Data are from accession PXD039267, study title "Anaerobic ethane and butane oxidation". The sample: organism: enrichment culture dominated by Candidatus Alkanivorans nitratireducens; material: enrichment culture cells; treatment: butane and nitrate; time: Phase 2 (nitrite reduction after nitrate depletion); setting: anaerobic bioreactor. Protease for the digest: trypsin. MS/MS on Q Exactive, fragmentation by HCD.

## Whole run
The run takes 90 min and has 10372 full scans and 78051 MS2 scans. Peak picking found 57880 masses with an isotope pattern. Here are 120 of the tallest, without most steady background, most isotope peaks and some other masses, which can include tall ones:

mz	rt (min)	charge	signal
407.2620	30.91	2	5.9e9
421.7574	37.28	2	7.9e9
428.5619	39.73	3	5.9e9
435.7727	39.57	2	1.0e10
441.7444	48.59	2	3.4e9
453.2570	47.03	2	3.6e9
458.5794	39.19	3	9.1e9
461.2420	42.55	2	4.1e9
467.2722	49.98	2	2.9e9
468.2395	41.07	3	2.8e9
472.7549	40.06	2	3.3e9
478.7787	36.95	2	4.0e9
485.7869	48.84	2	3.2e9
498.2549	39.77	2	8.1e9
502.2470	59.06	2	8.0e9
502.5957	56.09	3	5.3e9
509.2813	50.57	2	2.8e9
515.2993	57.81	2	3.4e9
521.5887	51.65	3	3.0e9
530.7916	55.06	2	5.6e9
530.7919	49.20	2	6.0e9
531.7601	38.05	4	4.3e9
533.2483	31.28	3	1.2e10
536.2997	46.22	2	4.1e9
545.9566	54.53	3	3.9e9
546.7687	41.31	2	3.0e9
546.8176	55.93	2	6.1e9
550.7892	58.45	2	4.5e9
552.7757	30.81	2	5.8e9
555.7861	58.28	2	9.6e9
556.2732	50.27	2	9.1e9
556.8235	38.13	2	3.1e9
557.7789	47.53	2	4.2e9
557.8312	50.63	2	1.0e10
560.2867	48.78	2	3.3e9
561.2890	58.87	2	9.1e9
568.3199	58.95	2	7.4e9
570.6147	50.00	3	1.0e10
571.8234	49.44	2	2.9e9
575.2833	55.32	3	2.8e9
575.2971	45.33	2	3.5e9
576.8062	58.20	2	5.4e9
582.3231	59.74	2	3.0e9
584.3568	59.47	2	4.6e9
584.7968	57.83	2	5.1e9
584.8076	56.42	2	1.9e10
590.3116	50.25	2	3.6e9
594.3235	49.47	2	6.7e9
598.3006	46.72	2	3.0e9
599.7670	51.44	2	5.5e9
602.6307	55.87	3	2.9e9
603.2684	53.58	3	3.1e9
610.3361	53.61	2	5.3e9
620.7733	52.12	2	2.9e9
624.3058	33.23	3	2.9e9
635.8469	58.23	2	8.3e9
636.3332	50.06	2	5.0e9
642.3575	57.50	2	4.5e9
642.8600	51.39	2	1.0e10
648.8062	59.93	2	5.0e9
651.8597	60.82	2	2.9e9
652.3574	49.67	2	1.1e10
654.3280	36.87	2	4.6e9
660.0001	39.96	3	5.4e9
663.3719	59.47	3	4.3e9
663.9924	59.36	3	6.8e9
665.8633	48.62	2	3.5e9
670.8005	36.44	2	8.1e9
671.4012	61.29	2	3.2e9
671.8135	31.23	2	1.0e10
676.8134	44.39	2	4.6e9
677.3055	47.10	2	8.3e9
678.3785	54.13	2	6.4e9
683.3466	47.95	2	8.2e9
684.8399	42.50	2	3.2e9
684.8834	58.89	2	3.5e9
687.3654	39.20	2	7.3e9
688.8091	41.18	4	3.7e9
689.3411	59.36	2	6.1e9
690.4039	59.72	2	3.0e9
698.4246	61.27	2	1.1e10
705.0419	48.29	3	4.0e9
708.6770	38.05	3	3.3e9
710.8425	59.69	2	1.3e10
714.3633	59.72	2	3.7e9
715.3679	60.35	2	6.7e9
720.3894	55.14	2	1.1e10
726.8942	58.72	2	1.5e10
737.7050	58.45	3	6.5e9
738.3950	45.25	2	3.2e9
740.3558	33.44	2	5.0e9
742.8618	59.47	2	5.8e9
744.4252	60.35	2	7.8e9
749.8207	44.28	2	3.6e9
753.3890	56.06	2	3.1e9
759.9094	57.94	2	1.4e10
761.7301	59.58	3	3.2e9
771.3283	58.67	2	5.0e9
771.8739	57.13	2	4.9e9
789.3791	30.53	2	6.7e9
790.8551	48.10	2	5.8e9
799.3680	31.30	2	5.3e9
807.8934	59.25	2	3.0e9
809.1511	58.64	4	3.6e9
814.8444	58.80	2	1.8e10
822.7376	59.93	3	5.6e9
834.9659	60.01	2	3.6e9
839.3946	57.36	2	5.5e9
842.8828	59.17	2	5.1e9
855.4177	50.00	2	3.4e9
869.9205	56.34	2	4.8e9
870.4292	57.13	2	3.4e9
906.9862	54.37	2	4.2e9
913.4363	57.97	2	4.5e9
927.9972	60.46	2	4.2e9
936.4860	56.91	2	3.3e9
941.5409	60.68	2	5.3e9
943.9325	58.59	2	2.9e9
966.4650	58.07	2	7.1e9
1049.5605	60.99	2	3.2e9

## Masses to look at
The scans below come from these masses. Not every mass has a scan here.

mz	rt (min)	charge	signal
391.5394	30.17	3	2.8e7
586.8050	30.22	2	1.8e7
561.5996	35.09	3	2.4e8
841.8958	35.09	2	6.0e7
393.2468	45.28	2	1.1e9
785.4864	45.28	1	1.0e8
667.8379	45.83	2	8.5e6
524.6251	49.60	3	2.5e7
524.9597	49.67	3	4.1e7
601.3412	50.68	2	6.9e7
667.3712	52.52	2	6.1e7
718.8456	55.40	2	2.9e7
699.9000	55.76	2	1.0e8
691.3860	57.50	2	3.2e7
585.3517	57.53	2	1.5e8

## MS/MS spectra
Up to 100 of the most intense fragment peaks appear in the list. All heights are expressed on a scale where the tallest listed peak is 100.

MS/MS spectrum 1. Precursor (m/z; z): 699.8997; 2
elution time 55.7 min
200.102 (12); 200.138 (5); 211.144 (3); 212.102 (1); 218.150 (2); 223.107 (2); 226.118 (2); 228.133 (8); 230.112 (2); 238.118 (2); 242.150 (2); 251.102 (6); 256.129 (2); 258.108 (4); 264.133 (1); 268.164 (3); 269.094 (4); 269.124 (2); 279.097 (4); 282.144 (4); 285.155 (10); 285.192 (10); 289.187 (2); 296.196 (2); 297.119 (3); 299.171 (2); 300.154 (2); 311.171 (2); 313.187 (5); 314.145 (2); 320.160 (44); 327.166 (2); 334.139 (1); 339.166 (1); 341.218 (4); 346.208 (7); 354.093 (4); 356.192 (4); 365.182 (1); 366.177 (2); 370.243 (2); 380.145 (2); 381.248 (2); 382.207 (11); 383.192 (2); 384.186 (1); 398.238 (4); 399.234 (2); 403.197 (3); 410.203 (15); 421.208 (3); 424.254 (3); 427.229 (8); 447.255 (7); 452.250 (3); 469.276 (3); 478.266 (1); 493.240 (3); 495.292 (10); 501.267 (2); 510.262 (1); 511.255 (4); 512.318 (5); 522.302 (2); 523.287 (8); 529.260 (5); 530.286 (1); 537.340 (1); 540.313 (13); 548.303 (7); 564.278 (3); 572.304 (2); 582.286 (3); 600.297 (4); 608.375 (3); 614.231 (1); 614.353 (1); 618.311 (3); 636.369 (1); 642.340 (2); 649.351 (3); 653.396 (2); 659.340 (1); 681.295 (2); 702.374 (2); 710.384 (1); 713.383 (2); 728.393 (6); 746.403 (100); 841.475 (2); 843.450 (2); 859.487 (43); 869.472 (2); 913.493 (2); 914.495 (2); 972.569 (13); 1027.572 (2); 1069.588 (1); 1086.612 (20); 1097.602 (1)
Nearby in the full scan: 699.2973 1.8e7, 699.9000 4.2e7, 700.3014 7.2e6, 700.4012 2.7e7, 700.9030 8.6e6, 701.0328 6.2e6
Matched peaks:
  218.150 y2
  289.187 y3
  346.208 y4
  447.255 y5
  548.303 y6
  649.351 y7
  746.403 y8
  859.487 y9
  972.569 y10
  1086.612 y11
  200.102 b3
  313.187 b4
  427.229 b5
  540.313 b6
  653.396 b7
  200.138 y2-H2O
  728.393 y8-H2O
  841.475 y9-H2O
  1069.588 y11-NH3
  410.203 b5-NH3
  522.302 b6-H2O
  523.287 b6-NH3
  636.369 b7-NH3
  285.192 a4
  399.234 a5
  512.318 a6
  211.144 internal IP
  212.102 internal TGA-H2O
  228.133 internal LN
  230.112 internal TGA
  242.150 internal AGL
  282.144 internal PTT-H2O
  285.155 internal GLN
  300.154 internal PTT
  341.218 internal LNI
  356.192 internal AGLN
  398.238 internal GLNI
  529.260 internal PTTTGA
Match: AAGLNIIPTTTGAAK (0.99)

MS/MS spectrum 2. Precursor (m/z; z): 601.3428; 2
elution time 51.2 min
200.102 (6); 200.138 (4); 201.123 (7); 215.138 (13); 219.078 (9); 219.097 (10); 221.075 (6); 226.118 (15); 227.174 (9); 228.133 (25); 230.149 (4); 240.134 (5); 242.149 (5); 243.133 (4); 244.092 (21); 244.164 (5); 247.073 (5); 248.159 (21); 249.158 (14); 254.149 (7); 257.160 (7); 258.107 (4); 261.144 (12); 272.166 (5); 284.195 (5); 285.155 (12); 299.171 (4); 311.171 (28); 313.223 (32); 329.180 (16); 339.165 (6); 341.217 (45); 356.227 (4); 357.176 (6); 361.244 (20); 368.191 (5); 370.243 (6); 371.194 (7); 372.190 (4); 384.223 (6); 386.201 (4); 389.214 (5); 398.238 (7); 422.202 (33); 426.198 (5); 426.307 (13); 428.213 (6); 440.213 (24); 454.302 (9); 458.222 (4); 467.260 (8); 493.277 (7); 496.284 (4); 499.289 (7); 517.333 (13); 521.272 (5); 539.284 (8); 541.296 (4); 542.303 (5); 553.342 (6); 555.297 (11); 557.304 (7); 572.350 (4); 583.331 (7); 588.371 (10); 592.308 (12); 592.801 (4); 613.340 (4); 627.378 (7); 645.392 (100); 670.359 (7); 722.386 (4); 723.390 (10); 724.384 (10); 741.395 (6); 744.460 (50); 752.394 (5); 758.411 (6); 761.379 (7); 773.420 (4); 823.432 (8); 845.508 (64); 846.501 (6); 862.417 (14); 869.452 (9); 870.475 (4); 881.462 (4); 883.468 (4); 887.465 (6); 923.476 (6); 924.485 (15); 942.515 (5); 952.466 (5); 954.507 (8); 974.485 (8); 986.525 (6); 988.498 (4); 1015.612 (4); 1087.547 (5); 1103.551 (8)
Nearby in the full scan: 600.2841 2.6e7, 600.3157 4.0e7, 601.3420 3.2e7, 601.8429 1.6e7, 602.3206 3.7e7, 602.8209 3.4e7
Matched peaks:
  248.159 y2
  361.244 y3
  517.333 y5
  588.371 y6
  645.392 y7
  744.460 y8
  845.508 y9
  1015.612 y11
  244.092 b3
  357.176 b4
  458.222 b5
  230.149 y2-H2O
  627.378 y7-H2O
  339.165 b4-H2O
  440.213 b5-H2O
  539.284 b6-H2O
  823.432 b10-H2O
  329.180 a4
  228.133 internal GGL
  285.155 internal VGAG
  341.217 internal AGVI
Match: EGGLTVGAGVITK (0.99)

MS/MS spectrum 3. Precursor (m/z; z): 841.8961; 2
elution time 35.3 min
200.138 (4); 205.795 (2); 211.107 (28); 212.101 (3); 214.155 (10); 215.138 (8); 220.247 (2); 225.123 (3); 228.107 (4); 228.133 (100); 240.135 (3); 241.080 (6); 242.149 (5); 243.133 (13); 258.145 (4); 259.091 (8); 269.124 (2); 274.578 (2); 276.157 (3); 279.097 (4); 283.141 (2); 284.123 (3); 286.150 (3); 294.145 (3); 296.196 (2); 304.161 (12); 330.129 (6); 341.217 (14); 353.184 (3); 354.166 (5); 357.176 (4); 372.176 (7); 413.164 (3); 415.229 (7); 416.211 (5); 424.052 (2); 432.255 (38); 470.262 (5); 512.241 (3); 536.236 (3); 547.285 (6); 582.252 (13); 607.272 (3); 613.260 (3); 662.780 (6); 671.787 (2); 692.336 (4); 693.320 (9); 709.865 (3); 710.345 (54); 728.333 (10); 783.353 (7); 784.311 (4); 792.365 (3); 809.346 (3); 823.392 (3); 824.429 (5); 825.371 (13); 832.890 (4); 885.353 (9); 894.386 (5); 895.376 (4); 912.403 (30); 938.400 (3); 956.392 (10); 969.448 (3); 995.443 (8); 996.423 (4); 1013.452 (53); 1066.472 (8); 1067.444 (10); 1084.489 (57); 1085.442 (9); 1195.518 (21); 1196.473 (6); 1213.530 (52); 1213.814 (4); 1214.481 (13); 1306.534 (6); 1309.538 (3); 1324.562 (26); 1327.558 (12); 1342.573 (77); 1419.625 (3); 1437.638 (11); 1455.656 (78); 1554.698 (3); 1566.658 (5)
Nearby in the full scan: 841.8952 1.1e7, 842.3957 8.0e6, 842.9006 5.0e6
Matched peaks:
  276.157 y2
  432.255 y3
  547.285 y4
  710.345 y5
  825.371 y6
  912.403 y7
  1013.452 y8
  1084.489 y9
  1213.530 y10
  607.272 y10++
  1342.573 y11
  671.787 y11++
  1455.656 y12
  728.333 y12++
  792.365 y13++
  228.133 b2
  341.217 b3
  470.262 b4
  258.145 y2-H2O
  415.229 y3-NH3
  692.336 y5-H2O
  693.320 y5-NH3
  894.386 y7-H2O
  895.376 y7-NH3
  995.443 y8-H2O
  996.423 y8-NH3
  1066.472 y9-H2O
  1195.518 y10-H2O
  1324.562 y11-H2O
  662.780 y11-H2O++
  1437.638 y12-H2O
  783.353 y13-H2O++
  211.107 b2-NH3
  200.138 a2
  832.890 precursor-H2O++
  214.155 internal QI-CO
  215.138 internal IE-CO
  225.123 internal IE-H2O
  241.080 internal EE-H2O
  242.149 internal QI
  243.133 internal IE
  259.091 internal EE
  279.097 internal DY
  286.150 internal RE
  330.129 internal EEA
  354.166 internal IEE-H2O
  372.176 internal IEE
Match: VQIEEATSDYDREK (0.99)

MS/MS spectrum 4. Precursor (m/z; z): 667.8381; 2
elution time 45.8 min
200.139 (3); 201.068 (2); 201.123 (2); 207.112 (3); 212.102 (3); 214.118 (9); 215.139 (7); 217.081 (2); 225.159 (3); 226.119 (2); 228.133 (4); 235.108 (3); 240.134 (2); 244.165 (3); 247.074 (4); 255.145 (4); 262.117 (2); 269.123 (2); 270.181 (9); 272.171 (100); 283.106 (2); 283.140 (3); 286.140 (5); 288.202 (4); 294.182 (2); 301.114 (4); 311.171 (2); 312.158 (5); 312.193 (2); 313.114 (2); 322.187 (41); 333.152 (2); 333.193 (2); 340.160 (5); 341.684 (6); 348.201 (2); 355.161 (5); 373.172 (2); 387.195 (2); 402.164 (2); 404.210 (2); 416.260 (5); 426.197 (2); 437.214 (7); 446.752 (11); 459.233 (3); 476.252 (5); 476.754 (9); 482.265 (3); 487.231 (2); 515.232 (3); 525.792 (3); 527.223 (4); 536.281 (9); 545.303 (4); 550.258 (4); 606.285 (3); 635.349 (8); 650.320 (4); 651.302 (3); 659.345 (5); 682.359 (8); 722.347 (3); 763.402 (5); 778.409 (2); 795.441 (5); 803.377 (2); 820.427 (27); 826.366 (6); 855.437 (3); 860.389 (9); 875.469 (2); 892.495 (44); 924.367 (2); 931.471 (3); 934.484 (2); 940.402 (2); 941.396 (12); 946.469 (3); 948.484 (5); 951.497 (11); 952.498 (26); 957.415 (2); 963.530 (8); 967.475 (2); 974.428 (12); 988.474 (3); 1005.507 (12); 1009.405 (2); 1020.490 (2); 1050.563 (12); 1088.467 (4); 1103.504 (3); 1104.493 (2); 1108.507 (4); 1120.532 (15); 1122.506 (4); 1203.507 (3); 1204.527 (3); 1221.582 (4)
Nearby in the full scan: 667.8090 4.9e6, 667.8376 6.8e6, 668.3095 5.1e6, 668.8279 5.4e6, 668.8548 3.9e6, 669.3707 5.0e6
Matched peaks:
  322.187 y2
  437.214 y3
  536.281 y4
  635.349 y5
  763.402 y6
  820.427 y7
  948.484 y8
  1005.507 y9
  1120.532 y10
  1221.582 y11
  215.139 b2
  988.474 y9-NH3
  1103.504 y10-NH3
  312.158 b3-H2O
  301.114 internal DGQ
  402.164 internal TDGQ
Match: LTDGQGQVVDFR (0.99)

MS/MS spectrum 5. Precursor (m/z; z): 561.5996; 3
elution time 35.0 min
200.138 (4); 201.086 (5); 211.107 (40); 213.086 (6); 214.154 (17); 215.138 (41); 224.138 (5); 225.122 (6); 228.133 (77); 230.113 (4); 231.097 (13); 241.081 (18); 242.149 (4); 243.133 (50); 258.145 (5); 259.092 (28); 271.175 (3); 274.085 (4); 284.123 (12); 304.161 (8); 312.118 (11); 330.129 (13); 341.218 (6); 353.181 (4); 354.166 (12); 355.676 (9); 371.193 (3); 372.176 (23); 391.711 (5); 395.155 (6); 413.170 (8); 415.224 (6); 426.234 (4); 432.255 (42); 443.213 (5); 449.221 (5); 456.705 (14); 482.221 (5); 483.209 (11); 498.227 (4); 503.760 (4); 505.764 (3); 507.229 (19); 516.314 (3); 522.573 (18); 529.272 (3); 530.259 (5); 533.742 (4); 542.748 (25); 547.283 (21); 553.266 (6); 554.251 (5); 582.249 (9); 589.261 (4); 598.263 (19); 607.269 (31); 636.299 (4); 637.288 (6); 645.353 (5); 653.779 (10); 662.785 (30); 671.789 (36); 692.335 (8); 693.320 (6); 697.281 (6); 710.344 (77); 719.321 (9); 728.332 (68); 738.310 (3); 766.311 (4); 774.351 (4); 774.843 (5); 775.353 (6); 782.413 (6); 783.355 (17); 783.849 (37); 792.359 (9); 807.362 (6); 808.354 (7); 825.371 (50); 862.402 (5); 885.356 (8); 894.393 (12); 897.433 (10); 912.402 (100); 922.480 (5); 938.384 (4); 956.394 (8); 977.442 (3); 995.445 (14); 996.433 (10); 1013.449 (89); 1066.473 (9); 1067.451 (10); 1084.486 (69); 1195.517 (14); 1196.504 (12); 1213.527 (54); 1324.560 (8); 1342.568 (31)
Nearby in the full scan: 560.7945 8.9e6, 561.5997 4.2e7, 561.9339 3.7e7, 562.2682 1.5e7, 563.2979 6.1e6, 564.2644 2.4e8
Same neutral mass as scan 3, in a different charge state and at about the same time. The peaks in common include scan 3's y8, y9, y10, y10++, y11, y11++, y12++ and y13++.
Matched peaks:
  432.255 y3
  547.283 y4
  710.344 y5
  355.676 y5++
  825.371 y6
  912.402 y7
  456.705 y7++
  1013.449 y8
  507.229 y8++
  1084.486 y9
  542.748 y9++
  1213.527 y10
  607.269 y10++
  1342.568 y11
  671.789 y11++
  728.332 y12++
  792.359 y13++
  228.133 b2
  341.218 b3
  258.145 y2-H2O
  415.224 y3-NH3
  529.272 y4-H2O
  530.259 y4-NH3
  692.335 y5-H2O
  693.320 y5-NH3
  807.362 y6-H2O
  894.393 y7-H2O
  995.445 y8-H2O
  498.227 y8-H2O++
  1066.473 y9-H2O
  1067.451 y9-NH3
  533.742 y9-H2O++
  1195.517 y10-H2O
  1196.504 y10-NH3
  598.263 y10-H2O++
  1324.560 y11-H2O
  662.785 y11-H2O++
  719.321 y12-H2O++
  783.355 y13-H2O++
  783.849 y13-NH3++
  211.107 b2-NH3
  200.138 a2
  201.086 internal EA
  214.154 internal QI-CO
  215.138 internal IE-CO
  225.122 internal IE-H2O
  231.097 internal EE-CO
  241.081 internal EE-H2O
  242.149 internal QI
  243.133 internal IE
  259.092 internal EE
  312.118 internal EEA-H2O
  330.129 internal EEA
  353.181 internal QIE-H2O
  354.166 internal IEE-H2O
  371.193 internal QIE
  372.176 internal IEE
  443.213 internal IEEA
Match: VQIEEATSDYDREK (0.99)

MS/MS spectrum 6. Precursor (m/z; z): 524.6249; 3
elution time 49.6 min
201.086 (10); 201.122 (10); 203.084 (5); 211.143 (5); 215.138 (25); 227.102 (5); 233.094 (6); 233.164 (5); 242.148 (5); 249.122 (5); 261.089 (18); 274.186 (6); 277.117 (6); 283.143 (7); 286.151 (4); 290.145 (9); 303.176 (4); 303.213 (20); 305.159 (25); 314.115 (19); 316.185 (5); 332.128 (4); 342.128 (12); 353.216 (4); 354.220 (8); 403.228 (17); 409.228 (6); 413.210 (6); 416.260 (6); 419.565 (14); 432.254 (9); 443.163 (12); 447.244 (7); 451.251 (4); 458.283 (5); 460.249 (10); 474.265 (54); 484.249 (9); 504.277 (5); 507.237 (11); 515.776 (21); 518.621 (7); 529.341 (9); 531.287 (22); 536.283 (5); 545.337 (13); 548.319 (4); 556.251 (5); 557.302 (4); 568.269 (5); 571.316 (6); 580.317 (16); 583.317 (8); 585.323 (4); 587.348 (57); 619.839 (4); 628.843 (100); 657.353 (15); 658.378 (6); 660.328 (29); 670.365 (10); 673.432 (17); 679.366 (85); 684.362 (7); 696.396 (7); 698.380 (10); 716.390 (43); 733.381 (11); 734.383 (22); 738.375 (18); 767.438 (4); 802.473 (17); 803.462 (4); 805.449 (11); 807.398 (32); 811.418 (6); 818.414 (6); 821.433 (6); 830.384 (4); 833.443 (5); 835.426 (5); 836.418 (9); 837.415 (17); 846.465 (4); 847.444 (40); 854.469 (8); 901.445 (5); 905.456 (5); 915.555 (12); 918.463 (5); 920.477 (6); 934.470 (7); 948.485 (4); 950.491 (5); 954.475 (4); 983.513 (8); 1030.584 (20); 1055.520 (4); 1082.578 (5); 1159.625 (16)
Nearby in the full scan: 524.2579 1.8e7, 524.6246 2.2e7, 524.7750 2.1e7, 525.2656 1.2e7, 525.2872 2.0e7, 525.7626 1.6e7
Matched peaks:
  303.213 y2
  432.254 y3
  545.337 y4
  673.432 y5
  802.473 y6
  915.555 y7
  458.283 y7++
  1030.584 y8
  1159.625 y9
  580.317 y9++
  628.843 y10++
  419.565 y10+++
  679.366 y11++
  215.138 b2
  316.185 b3
  571.316 y9-H2O++
  619.839 y10-H2O++
  670.365 y11-H2O++
  518.621 precursor-H2O+++
  342.128 internal PED
Match: TLTPEDLEKIEKR (0.99)

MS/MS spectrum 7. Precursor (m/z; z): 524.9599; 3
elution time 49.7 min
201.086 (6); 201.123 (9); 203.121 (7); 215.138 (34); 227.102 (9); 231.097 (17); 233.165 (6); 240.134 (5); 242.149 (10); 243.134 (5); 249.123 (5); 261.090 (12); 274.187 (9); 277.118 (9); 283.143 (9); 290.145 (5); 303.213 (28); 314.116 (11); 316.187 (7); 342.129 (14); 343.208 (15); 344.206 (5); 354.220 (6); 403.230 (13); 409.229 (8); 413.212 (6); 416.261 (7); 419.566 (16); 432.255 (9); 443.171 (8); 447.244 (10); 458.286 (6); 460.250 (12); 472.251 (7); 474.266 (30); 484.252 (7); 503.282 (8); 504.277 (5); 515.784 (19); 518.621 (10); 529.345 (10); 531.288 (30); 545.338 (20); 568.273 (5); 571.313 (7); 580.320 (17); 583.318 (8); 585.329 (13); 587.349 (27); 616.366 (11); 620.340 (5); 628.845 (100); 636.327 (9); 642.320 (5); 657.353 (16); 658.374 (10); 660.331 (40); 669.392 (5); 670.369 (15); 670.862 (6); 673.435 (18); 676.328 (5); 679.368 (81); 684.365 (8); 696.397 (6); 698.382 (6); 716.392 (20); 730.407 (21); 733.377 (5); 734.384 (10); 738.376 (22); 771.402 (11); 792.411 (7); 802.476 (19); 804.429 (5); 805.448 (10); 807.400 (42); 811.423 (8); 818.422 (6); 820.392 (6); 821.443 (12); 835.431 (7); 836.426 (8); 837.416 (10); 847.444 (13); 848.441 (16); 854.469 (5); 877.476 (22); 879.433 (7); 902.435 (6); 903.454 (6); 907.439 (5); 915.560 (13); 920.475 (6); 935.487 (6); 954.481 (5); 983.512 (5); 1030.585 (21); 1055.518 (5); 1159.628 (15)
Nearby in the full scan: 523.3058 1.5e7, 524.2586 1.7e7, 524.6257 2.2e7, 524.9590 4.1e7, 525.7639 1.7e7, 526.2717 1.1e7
Matched peaks:
  303.213 y2
  432.255 y3
  545.338 y4
  673.435 y5
  802.476 y6
  915.560 y7
  458.286 y7++
  1030.585 y8
  1159.628 y9
  580.320 y9++
  628.845 y10++
  419.566 y10+++
  679.368 y11++
  215.138 b2
  316.187 b3
  571.313 y9-H2O++
  670.369 y11-H2O++
  518.621 precursor-H2O+++
  342.129 internal PED
Match: TLTPEDLEKIEKR as its M+1 isotope (0.99)

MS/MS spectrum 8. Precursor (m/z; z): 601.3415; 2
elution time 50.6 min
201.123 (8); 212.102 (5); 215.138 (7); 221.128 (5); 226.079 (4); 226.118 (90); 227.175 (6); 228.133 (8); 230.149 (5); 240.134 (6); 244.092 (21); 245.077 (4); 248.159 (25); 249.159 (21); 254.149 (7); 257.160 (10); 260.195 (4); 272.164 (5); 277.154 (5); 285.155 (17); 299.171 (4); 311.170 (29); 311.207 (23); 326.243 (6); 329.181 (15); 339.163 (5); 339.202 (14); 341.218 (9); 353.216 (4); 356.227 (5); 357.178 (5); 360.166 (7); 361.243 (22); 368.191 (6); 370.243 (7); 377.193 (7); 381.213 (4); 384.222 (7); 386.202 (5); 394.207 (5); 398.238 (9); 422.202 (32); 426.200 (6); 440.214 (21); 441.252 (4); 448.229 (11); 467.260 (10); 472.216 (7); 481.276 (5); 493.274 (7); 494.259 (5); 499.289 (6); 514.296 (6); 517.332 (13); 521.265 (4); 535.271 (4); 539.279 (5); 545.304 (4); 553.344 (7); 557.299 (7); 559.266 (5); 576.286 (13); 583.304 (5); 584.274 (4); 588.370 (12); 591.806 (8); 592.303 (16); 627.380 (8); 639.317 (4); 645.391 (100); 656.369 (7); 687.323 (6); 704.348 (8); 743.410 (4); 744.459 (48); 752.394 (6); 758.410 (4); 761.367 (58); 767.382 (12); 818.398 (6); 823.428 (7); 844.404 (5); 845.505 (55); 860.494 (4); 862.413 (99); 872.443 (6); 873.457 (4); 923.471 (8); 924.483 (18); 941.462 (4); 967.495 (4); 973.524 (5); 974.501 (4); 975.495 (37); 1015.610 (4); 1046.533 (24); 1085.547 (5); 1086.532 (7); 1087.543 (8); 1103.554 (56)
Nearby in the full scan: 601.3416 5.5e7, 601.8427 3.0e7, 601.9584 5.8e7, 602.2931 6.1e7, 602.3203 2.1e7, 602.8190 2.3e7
Same precursor as scan 2. The peaks in common include that scan's y2, y3, y5, y6, y7, y8, y9 and y11.
Matched peaks:
  248.159 y2
  361.243 y3
  517.332 y5
  588.370 y6
  645.391 y7
  744.459 y8
  845.505 y9
  1015.610 y11
  244.092 b3
  357.178 b4
  230.149 y2-H2O
  627.380 y7-H2O
  226.079 b3-H2O
  339.163 b4-H2O
  440.214 b5-H2O
  539.279 b6-H2O
  823.428 b10-H2O
  329.181 a4
  228.133 internal GGL
  285.155 internal VGAG
  341.218 internal AGVI
Match: EGGLTVGAGVITK (0.99)

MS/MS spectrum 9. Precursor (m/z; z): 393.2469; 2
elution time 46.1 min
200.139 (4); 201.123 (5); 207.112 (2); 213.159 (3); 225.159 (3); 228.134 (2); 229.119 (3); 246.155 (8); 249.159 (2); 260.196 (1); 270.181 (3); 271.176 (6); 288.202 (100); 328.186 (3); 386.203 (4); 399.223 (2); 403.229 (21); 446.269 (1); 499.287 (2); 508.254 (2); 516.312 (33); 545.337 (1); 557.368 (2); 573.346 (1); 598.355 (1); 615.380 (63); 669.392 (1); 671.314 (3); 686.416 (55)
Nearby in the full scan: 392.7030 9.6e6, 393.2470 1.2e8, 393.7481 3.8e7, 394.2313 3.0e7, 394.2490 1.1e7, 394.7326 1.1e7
Matched peaks:
  403.229 y3
  516.312 y4
  615.380 y5
  686.416 y6
  270.181 b3
  386.203 y3-NH3
  499.287 y4-NH3
  598.355 y5-NH3
  669.392 y6-NH3
  201.123 internal EV-CO
  213.159 internal VL
  229.119 internal EV
Match: VAVLEVR (0.80)

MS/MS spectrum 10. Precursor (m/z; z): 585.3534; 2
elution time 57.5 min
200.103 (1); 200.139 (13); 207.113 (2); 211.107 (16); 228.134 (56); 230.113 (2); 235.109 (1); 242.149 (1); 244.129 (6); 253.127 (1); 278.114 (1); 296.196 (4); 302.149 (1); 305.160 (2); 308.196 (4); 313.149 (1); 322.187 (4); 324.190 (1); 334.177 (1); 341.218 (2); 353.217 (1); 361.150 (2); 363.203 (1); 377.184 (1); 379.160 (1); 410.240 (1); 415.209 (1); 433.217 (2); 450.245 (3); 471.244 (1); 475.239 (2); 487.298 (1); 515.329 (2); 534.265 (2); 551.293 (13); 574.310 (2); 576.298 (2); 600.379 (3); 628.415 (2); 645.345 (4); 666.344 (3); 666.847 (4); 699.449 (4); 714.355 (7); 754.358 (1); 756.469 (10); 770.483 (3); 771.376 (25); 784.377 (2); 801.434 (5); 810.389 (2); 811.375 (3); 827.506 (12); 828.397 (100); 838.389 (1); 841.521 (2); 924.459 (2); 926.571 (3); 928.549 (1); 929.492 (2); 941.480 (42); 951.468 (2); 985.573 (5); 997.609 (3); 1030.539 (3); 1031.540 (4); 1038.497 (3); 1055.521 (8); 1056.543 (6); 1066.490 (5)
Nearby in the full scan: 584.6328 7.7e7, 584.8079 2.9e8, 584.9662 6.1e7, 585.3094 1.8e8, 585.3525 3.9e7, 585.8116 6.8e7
Matched peaks:
  515.329 y5
  628.415 y6
  699.449 y7
  756.469 y8
  827.506 y9
  926.571 y10
  997.609 y11
  244.129 b3
Match: TAAVAGAIAGVIR (0.90)

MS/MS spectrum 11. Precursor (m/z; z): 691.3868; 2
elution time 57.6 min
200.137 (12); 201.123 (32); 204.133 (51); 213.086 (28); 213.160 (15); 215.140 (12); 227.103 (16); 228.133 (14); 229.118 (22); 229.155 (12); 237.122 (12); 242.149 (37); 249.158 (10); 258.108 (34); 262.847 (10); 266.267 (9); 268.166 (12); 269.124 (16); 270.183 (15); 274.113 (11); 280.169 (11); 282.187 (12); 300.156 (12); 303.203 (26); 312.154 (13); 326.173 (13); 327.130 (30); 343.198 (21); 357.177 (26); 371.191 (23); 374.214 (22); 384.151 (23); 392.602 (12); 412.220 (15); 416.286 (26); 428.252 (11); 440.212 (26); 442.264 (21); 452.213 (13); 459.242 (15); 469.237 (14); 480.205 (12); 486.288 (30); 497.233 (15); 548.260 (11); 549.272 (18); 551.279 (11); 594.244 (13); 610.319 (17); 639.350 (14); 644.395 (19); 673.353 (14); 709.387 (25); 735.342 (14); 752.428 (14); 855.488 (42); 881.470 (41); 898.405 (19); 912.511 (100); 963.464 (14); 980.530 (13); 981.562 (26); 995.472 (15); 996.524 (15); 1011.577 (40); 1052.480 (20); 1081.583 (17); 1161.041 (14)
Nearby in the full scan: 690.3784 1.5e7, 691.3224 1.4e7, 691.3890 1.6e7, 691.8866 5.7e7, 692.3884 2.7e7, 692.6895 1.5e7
Matched peaks:
  204.133 y2
  303.203 y3
  416.286 y4
  644.395 y6
  855.488 y8
  428.252 y8++
  912.511 y9
  1011.577 y10
  242.149 b3
  371.191 b4
  343.198 a4
  258.108 internal GAE
  269.124 internal GPN
  300.156 internal AEV
  327.130 internal PND
  357.177 internal GAEV
  384.151 internal GPND
  440.212 internal PNDI
Match: IGAEVGPNDILVGK (0.99)

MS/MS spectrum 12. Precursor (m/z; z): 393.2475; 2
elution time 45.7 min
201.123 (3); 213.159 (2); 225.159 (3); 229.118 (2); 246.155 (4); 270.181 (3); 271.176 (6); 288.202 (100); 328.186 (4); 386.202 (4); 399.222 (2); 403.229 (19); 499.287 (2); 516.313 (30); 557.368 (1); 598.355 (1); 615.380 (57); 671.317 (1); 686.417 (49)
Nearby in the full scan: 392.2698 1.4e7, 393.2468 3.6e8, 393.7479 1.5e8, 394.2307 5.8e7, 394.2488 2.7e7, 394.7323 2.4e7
Matched peaks:
  288.202 y2
  403.229 y3
  516.313 y4
  615.380 y5
  270.181 b3
  271.176 y2-NH3
  386.202 y3-NH3
  499.287 y4-NH3
  598.355 y5-NH3
  201.123 internal LD-CO
  213.159 internal LV
  229.118 internal LD
  328.186 internal VLD
Match: GLVLDLR (0.85)

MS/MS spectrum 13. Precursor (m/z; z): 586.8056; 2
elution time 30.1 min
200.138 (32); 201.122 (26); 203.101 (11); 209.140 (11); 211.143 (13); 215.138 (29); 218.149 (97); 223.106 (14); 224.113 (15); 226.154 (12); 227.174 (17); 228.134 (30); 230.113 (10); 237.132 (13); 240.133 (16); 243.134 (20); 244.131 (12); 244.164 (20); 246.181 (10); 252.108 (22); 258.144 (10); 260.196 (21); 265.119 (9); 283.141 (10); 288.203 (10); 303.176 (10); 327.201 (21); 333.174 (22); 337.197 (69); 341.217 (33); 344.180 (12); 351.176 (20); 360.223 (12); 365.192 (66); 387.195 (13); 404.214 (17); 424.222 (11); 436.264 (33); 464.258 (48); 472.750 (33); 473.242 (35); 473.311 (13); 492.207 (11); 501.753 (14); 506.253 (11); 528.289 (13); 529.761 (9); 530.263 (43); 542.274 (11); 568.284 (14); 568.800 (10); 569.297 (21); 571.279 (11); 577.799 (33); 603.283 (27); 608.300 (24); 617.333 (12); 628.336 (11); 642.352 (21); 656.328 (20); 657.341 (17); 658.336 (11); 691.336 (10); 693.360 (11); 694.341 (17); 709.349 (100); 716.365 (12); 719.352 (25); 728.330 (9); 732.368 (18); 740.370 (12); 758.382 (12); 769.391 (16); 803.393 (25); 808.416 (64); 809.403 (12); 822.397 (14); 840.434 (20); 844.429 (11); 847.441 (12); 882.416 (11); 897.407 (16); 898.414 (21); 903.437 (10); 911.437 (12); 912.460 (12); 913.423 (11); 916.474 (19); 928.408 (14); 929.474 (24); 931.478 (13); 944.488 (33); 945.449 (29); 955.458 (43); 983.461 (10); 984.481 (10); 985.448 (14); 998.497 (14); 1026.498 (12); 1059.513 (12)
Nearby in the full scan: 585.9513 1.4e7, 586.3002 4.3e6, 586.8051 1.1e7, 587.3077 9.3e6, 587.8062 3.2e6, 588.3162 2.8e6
Matched peaks:
  218.149 y2
  333.174 y3
  404.214 y4
  608.300 y6
  709.349 y7
  808.416 y8
  473.242 y9++
  501.753 y10++
  1059.513 y11
  530.263 y11++
  228.134 b3
  365.192 b4
  464.258 b5
  769.391 b8
  840.434 b9
  955.458 b10
  1026.498 b11
  201.122 y2-NH3
  691.336 y7-H2O
  984.481 y10-H2O
  200.138 a3
  337.197 a4
  436.264 a5
  998.497 a11
  577.799 precursor-H2O++
  240.133 internal VTG-H2O
  252.108 internal GGH
  258.144 internal VTG
  351.176 internal GGHV
Match: LGGHVTGFADAK (0.99)

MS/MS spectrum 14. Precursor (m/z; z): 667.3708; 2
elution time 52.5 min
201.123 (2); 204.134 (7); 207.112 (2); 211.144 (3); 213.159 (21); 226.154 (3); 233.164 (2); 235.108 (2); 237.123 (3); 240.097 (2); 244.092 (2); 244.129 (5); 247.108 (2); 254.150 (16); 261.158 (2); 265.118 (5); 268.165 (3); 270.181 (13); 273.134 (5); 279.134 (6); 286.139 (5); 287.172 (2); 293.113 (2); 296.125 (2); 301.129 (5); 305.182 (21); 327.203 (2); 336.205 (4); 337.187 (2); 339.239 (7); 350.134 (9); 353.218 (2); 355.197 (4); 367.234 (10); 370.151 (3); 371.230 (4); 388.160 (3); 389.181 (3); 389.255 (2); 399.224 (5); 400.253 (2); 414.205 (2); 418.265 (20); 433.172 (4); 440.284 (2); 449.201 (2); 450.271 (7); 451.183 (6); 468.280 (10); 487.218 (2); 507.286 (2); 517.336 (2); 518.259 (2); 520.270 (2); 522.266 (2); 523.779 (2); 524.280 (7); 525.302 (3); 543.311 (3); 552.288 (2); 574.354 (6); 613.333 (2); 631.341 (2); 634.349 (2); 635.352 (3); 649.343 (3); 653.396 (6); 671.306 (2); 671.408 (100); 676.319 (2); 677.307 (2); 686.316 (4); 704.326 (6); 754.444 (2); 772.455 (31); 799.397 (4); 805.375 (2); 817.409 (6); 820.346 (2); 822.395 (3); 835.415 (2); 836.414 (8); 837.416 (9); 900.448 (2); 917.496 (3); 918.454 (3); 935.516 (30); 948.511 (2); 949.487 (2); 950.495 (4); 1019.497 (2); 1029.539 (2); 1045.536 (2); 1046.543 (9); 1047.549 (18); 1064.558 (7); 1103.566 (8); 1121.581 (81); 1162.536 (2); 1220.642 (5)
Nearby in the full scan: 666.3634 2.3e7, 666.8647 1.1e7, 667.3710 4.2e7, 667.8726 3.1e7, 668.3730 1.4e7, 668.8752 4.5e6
Matched peaks:
  204.134 y2
  305.182 y3
  418.265 y4
  517.336 y5
  574.354 y6
  671.408 y7
  336.205 y7++
  772.455 y8
  935.516 y9
  1064.558 y10
  1121.581 y11
  1220.642 y12
  213.159 b2
  270.181 b3
  399.224 b4
  817.409 b8
  287.172 y3-H2O
  400.253 y4-H2O
  653.396 y7-H2O
  327.203 y7-H2O++
  754.444 y8-H2O
  1046.543 y10-H2O
  523.779 y10-H2O++
  1103.566 y11-H2O
  552.288 y11-H2O++
  799.397 b8-H2O
  371.230 a4
  237.123 internal YT-CO
  247.108 internal YT-H2O
  254.150 internal PGV
  265.118 internal YT
  286.139 internal VGE
  293.113 internal EY
  350.134 internal GEY
  355.197 internal TPGV
  367.234 internal PGVI
  449.201 internal VGEY
  451.183 internal GEYT
  468.280 internal PGVIT
  525.302 internal PGVITG
Match: LVGEYTPGVITGK (0.99)

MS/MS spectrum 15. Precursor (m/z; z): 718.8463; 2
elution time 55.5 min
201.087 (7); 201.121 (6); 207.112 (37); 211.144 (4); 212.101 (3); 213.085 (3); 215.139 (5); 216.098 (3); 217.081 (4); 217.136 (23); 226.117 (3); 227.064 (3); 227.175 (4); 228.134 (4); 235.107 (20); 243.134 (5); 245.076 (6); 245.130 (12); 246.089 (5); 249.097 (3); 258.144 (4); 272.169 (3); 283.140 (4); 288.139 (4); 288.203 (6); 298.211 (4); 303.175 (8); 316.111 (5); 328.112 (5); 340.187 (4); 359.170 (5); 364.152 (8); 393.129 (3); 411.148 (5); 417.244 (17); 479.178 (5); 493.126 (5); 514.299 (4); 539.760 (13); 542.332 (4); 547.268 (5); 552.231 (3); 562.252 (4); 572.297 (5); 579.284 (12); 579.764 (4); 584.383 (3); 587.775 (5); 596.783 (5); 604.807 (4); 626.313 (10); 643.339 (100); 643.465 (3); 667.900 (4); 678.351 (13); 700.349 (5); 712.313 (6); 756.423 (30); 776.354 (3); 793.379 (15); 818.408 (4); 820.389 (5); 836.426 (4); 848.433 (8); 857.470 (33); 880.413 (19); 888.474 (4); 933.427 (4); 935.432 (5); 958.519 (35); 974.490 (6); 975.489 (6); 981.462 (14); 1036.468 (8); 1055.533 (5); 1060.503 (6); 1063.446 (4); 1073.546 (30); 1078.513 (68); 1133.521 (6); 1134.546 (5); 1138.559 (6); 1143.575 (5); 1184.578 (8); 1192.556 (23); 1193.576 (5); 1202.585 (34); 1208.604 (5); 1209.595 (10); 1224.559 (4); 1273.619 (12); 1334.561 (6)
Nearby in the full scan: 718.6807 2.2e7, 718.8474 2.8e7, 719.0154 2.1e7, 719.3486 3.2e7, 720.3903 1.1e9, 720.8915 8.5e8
Matched peaks:
  303.175 y2
  579.284 y4
  678.351 y5
  793.379 y6
  880.413 y7
  981.462 y8
  1078.513 y9
  539.760 y9++
  1192.556 y10
  596.783 y10++
  245.130 b2
  359.170 b3
  562.252 y4-NH3
  776.354 y6-NH3
  1060.503 y9-H2O
  587.775 y10-H2O++
  217.136 a2
Match: IMNPTSDVFEQR (0.99)

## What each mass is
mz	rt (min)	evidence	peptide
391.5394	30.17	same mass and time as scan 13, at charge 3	LGGHVTGFADAK
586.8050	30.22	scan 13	LGGHVTGFADAK
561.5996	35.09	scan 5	VQIEEATSDYDREK
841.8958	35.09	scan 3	VQIEEATSDYDREK
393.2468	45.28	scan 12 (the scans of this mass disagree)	GLVLDLR
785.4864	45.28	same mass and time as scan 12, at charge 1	GLVLDLR
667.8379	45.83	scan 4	LTDGQGQVVDFR
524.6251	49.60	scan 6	TLTPEDLEKIEKR
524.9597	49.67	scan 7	TLTPEDLEKIEKR as its M+1 isotope
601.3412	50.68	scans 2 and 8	EGGLTVGAGVITK
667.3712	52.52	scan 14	LVGEYTPGVITGK
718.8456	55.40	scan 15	IMNPTSDVFEQR
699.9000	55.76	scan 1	AAGLNIIPTTTGAAK
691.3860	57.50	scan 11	IGAEVGPNDILVGK
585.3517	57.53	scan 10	TAAVAGAIAGVIR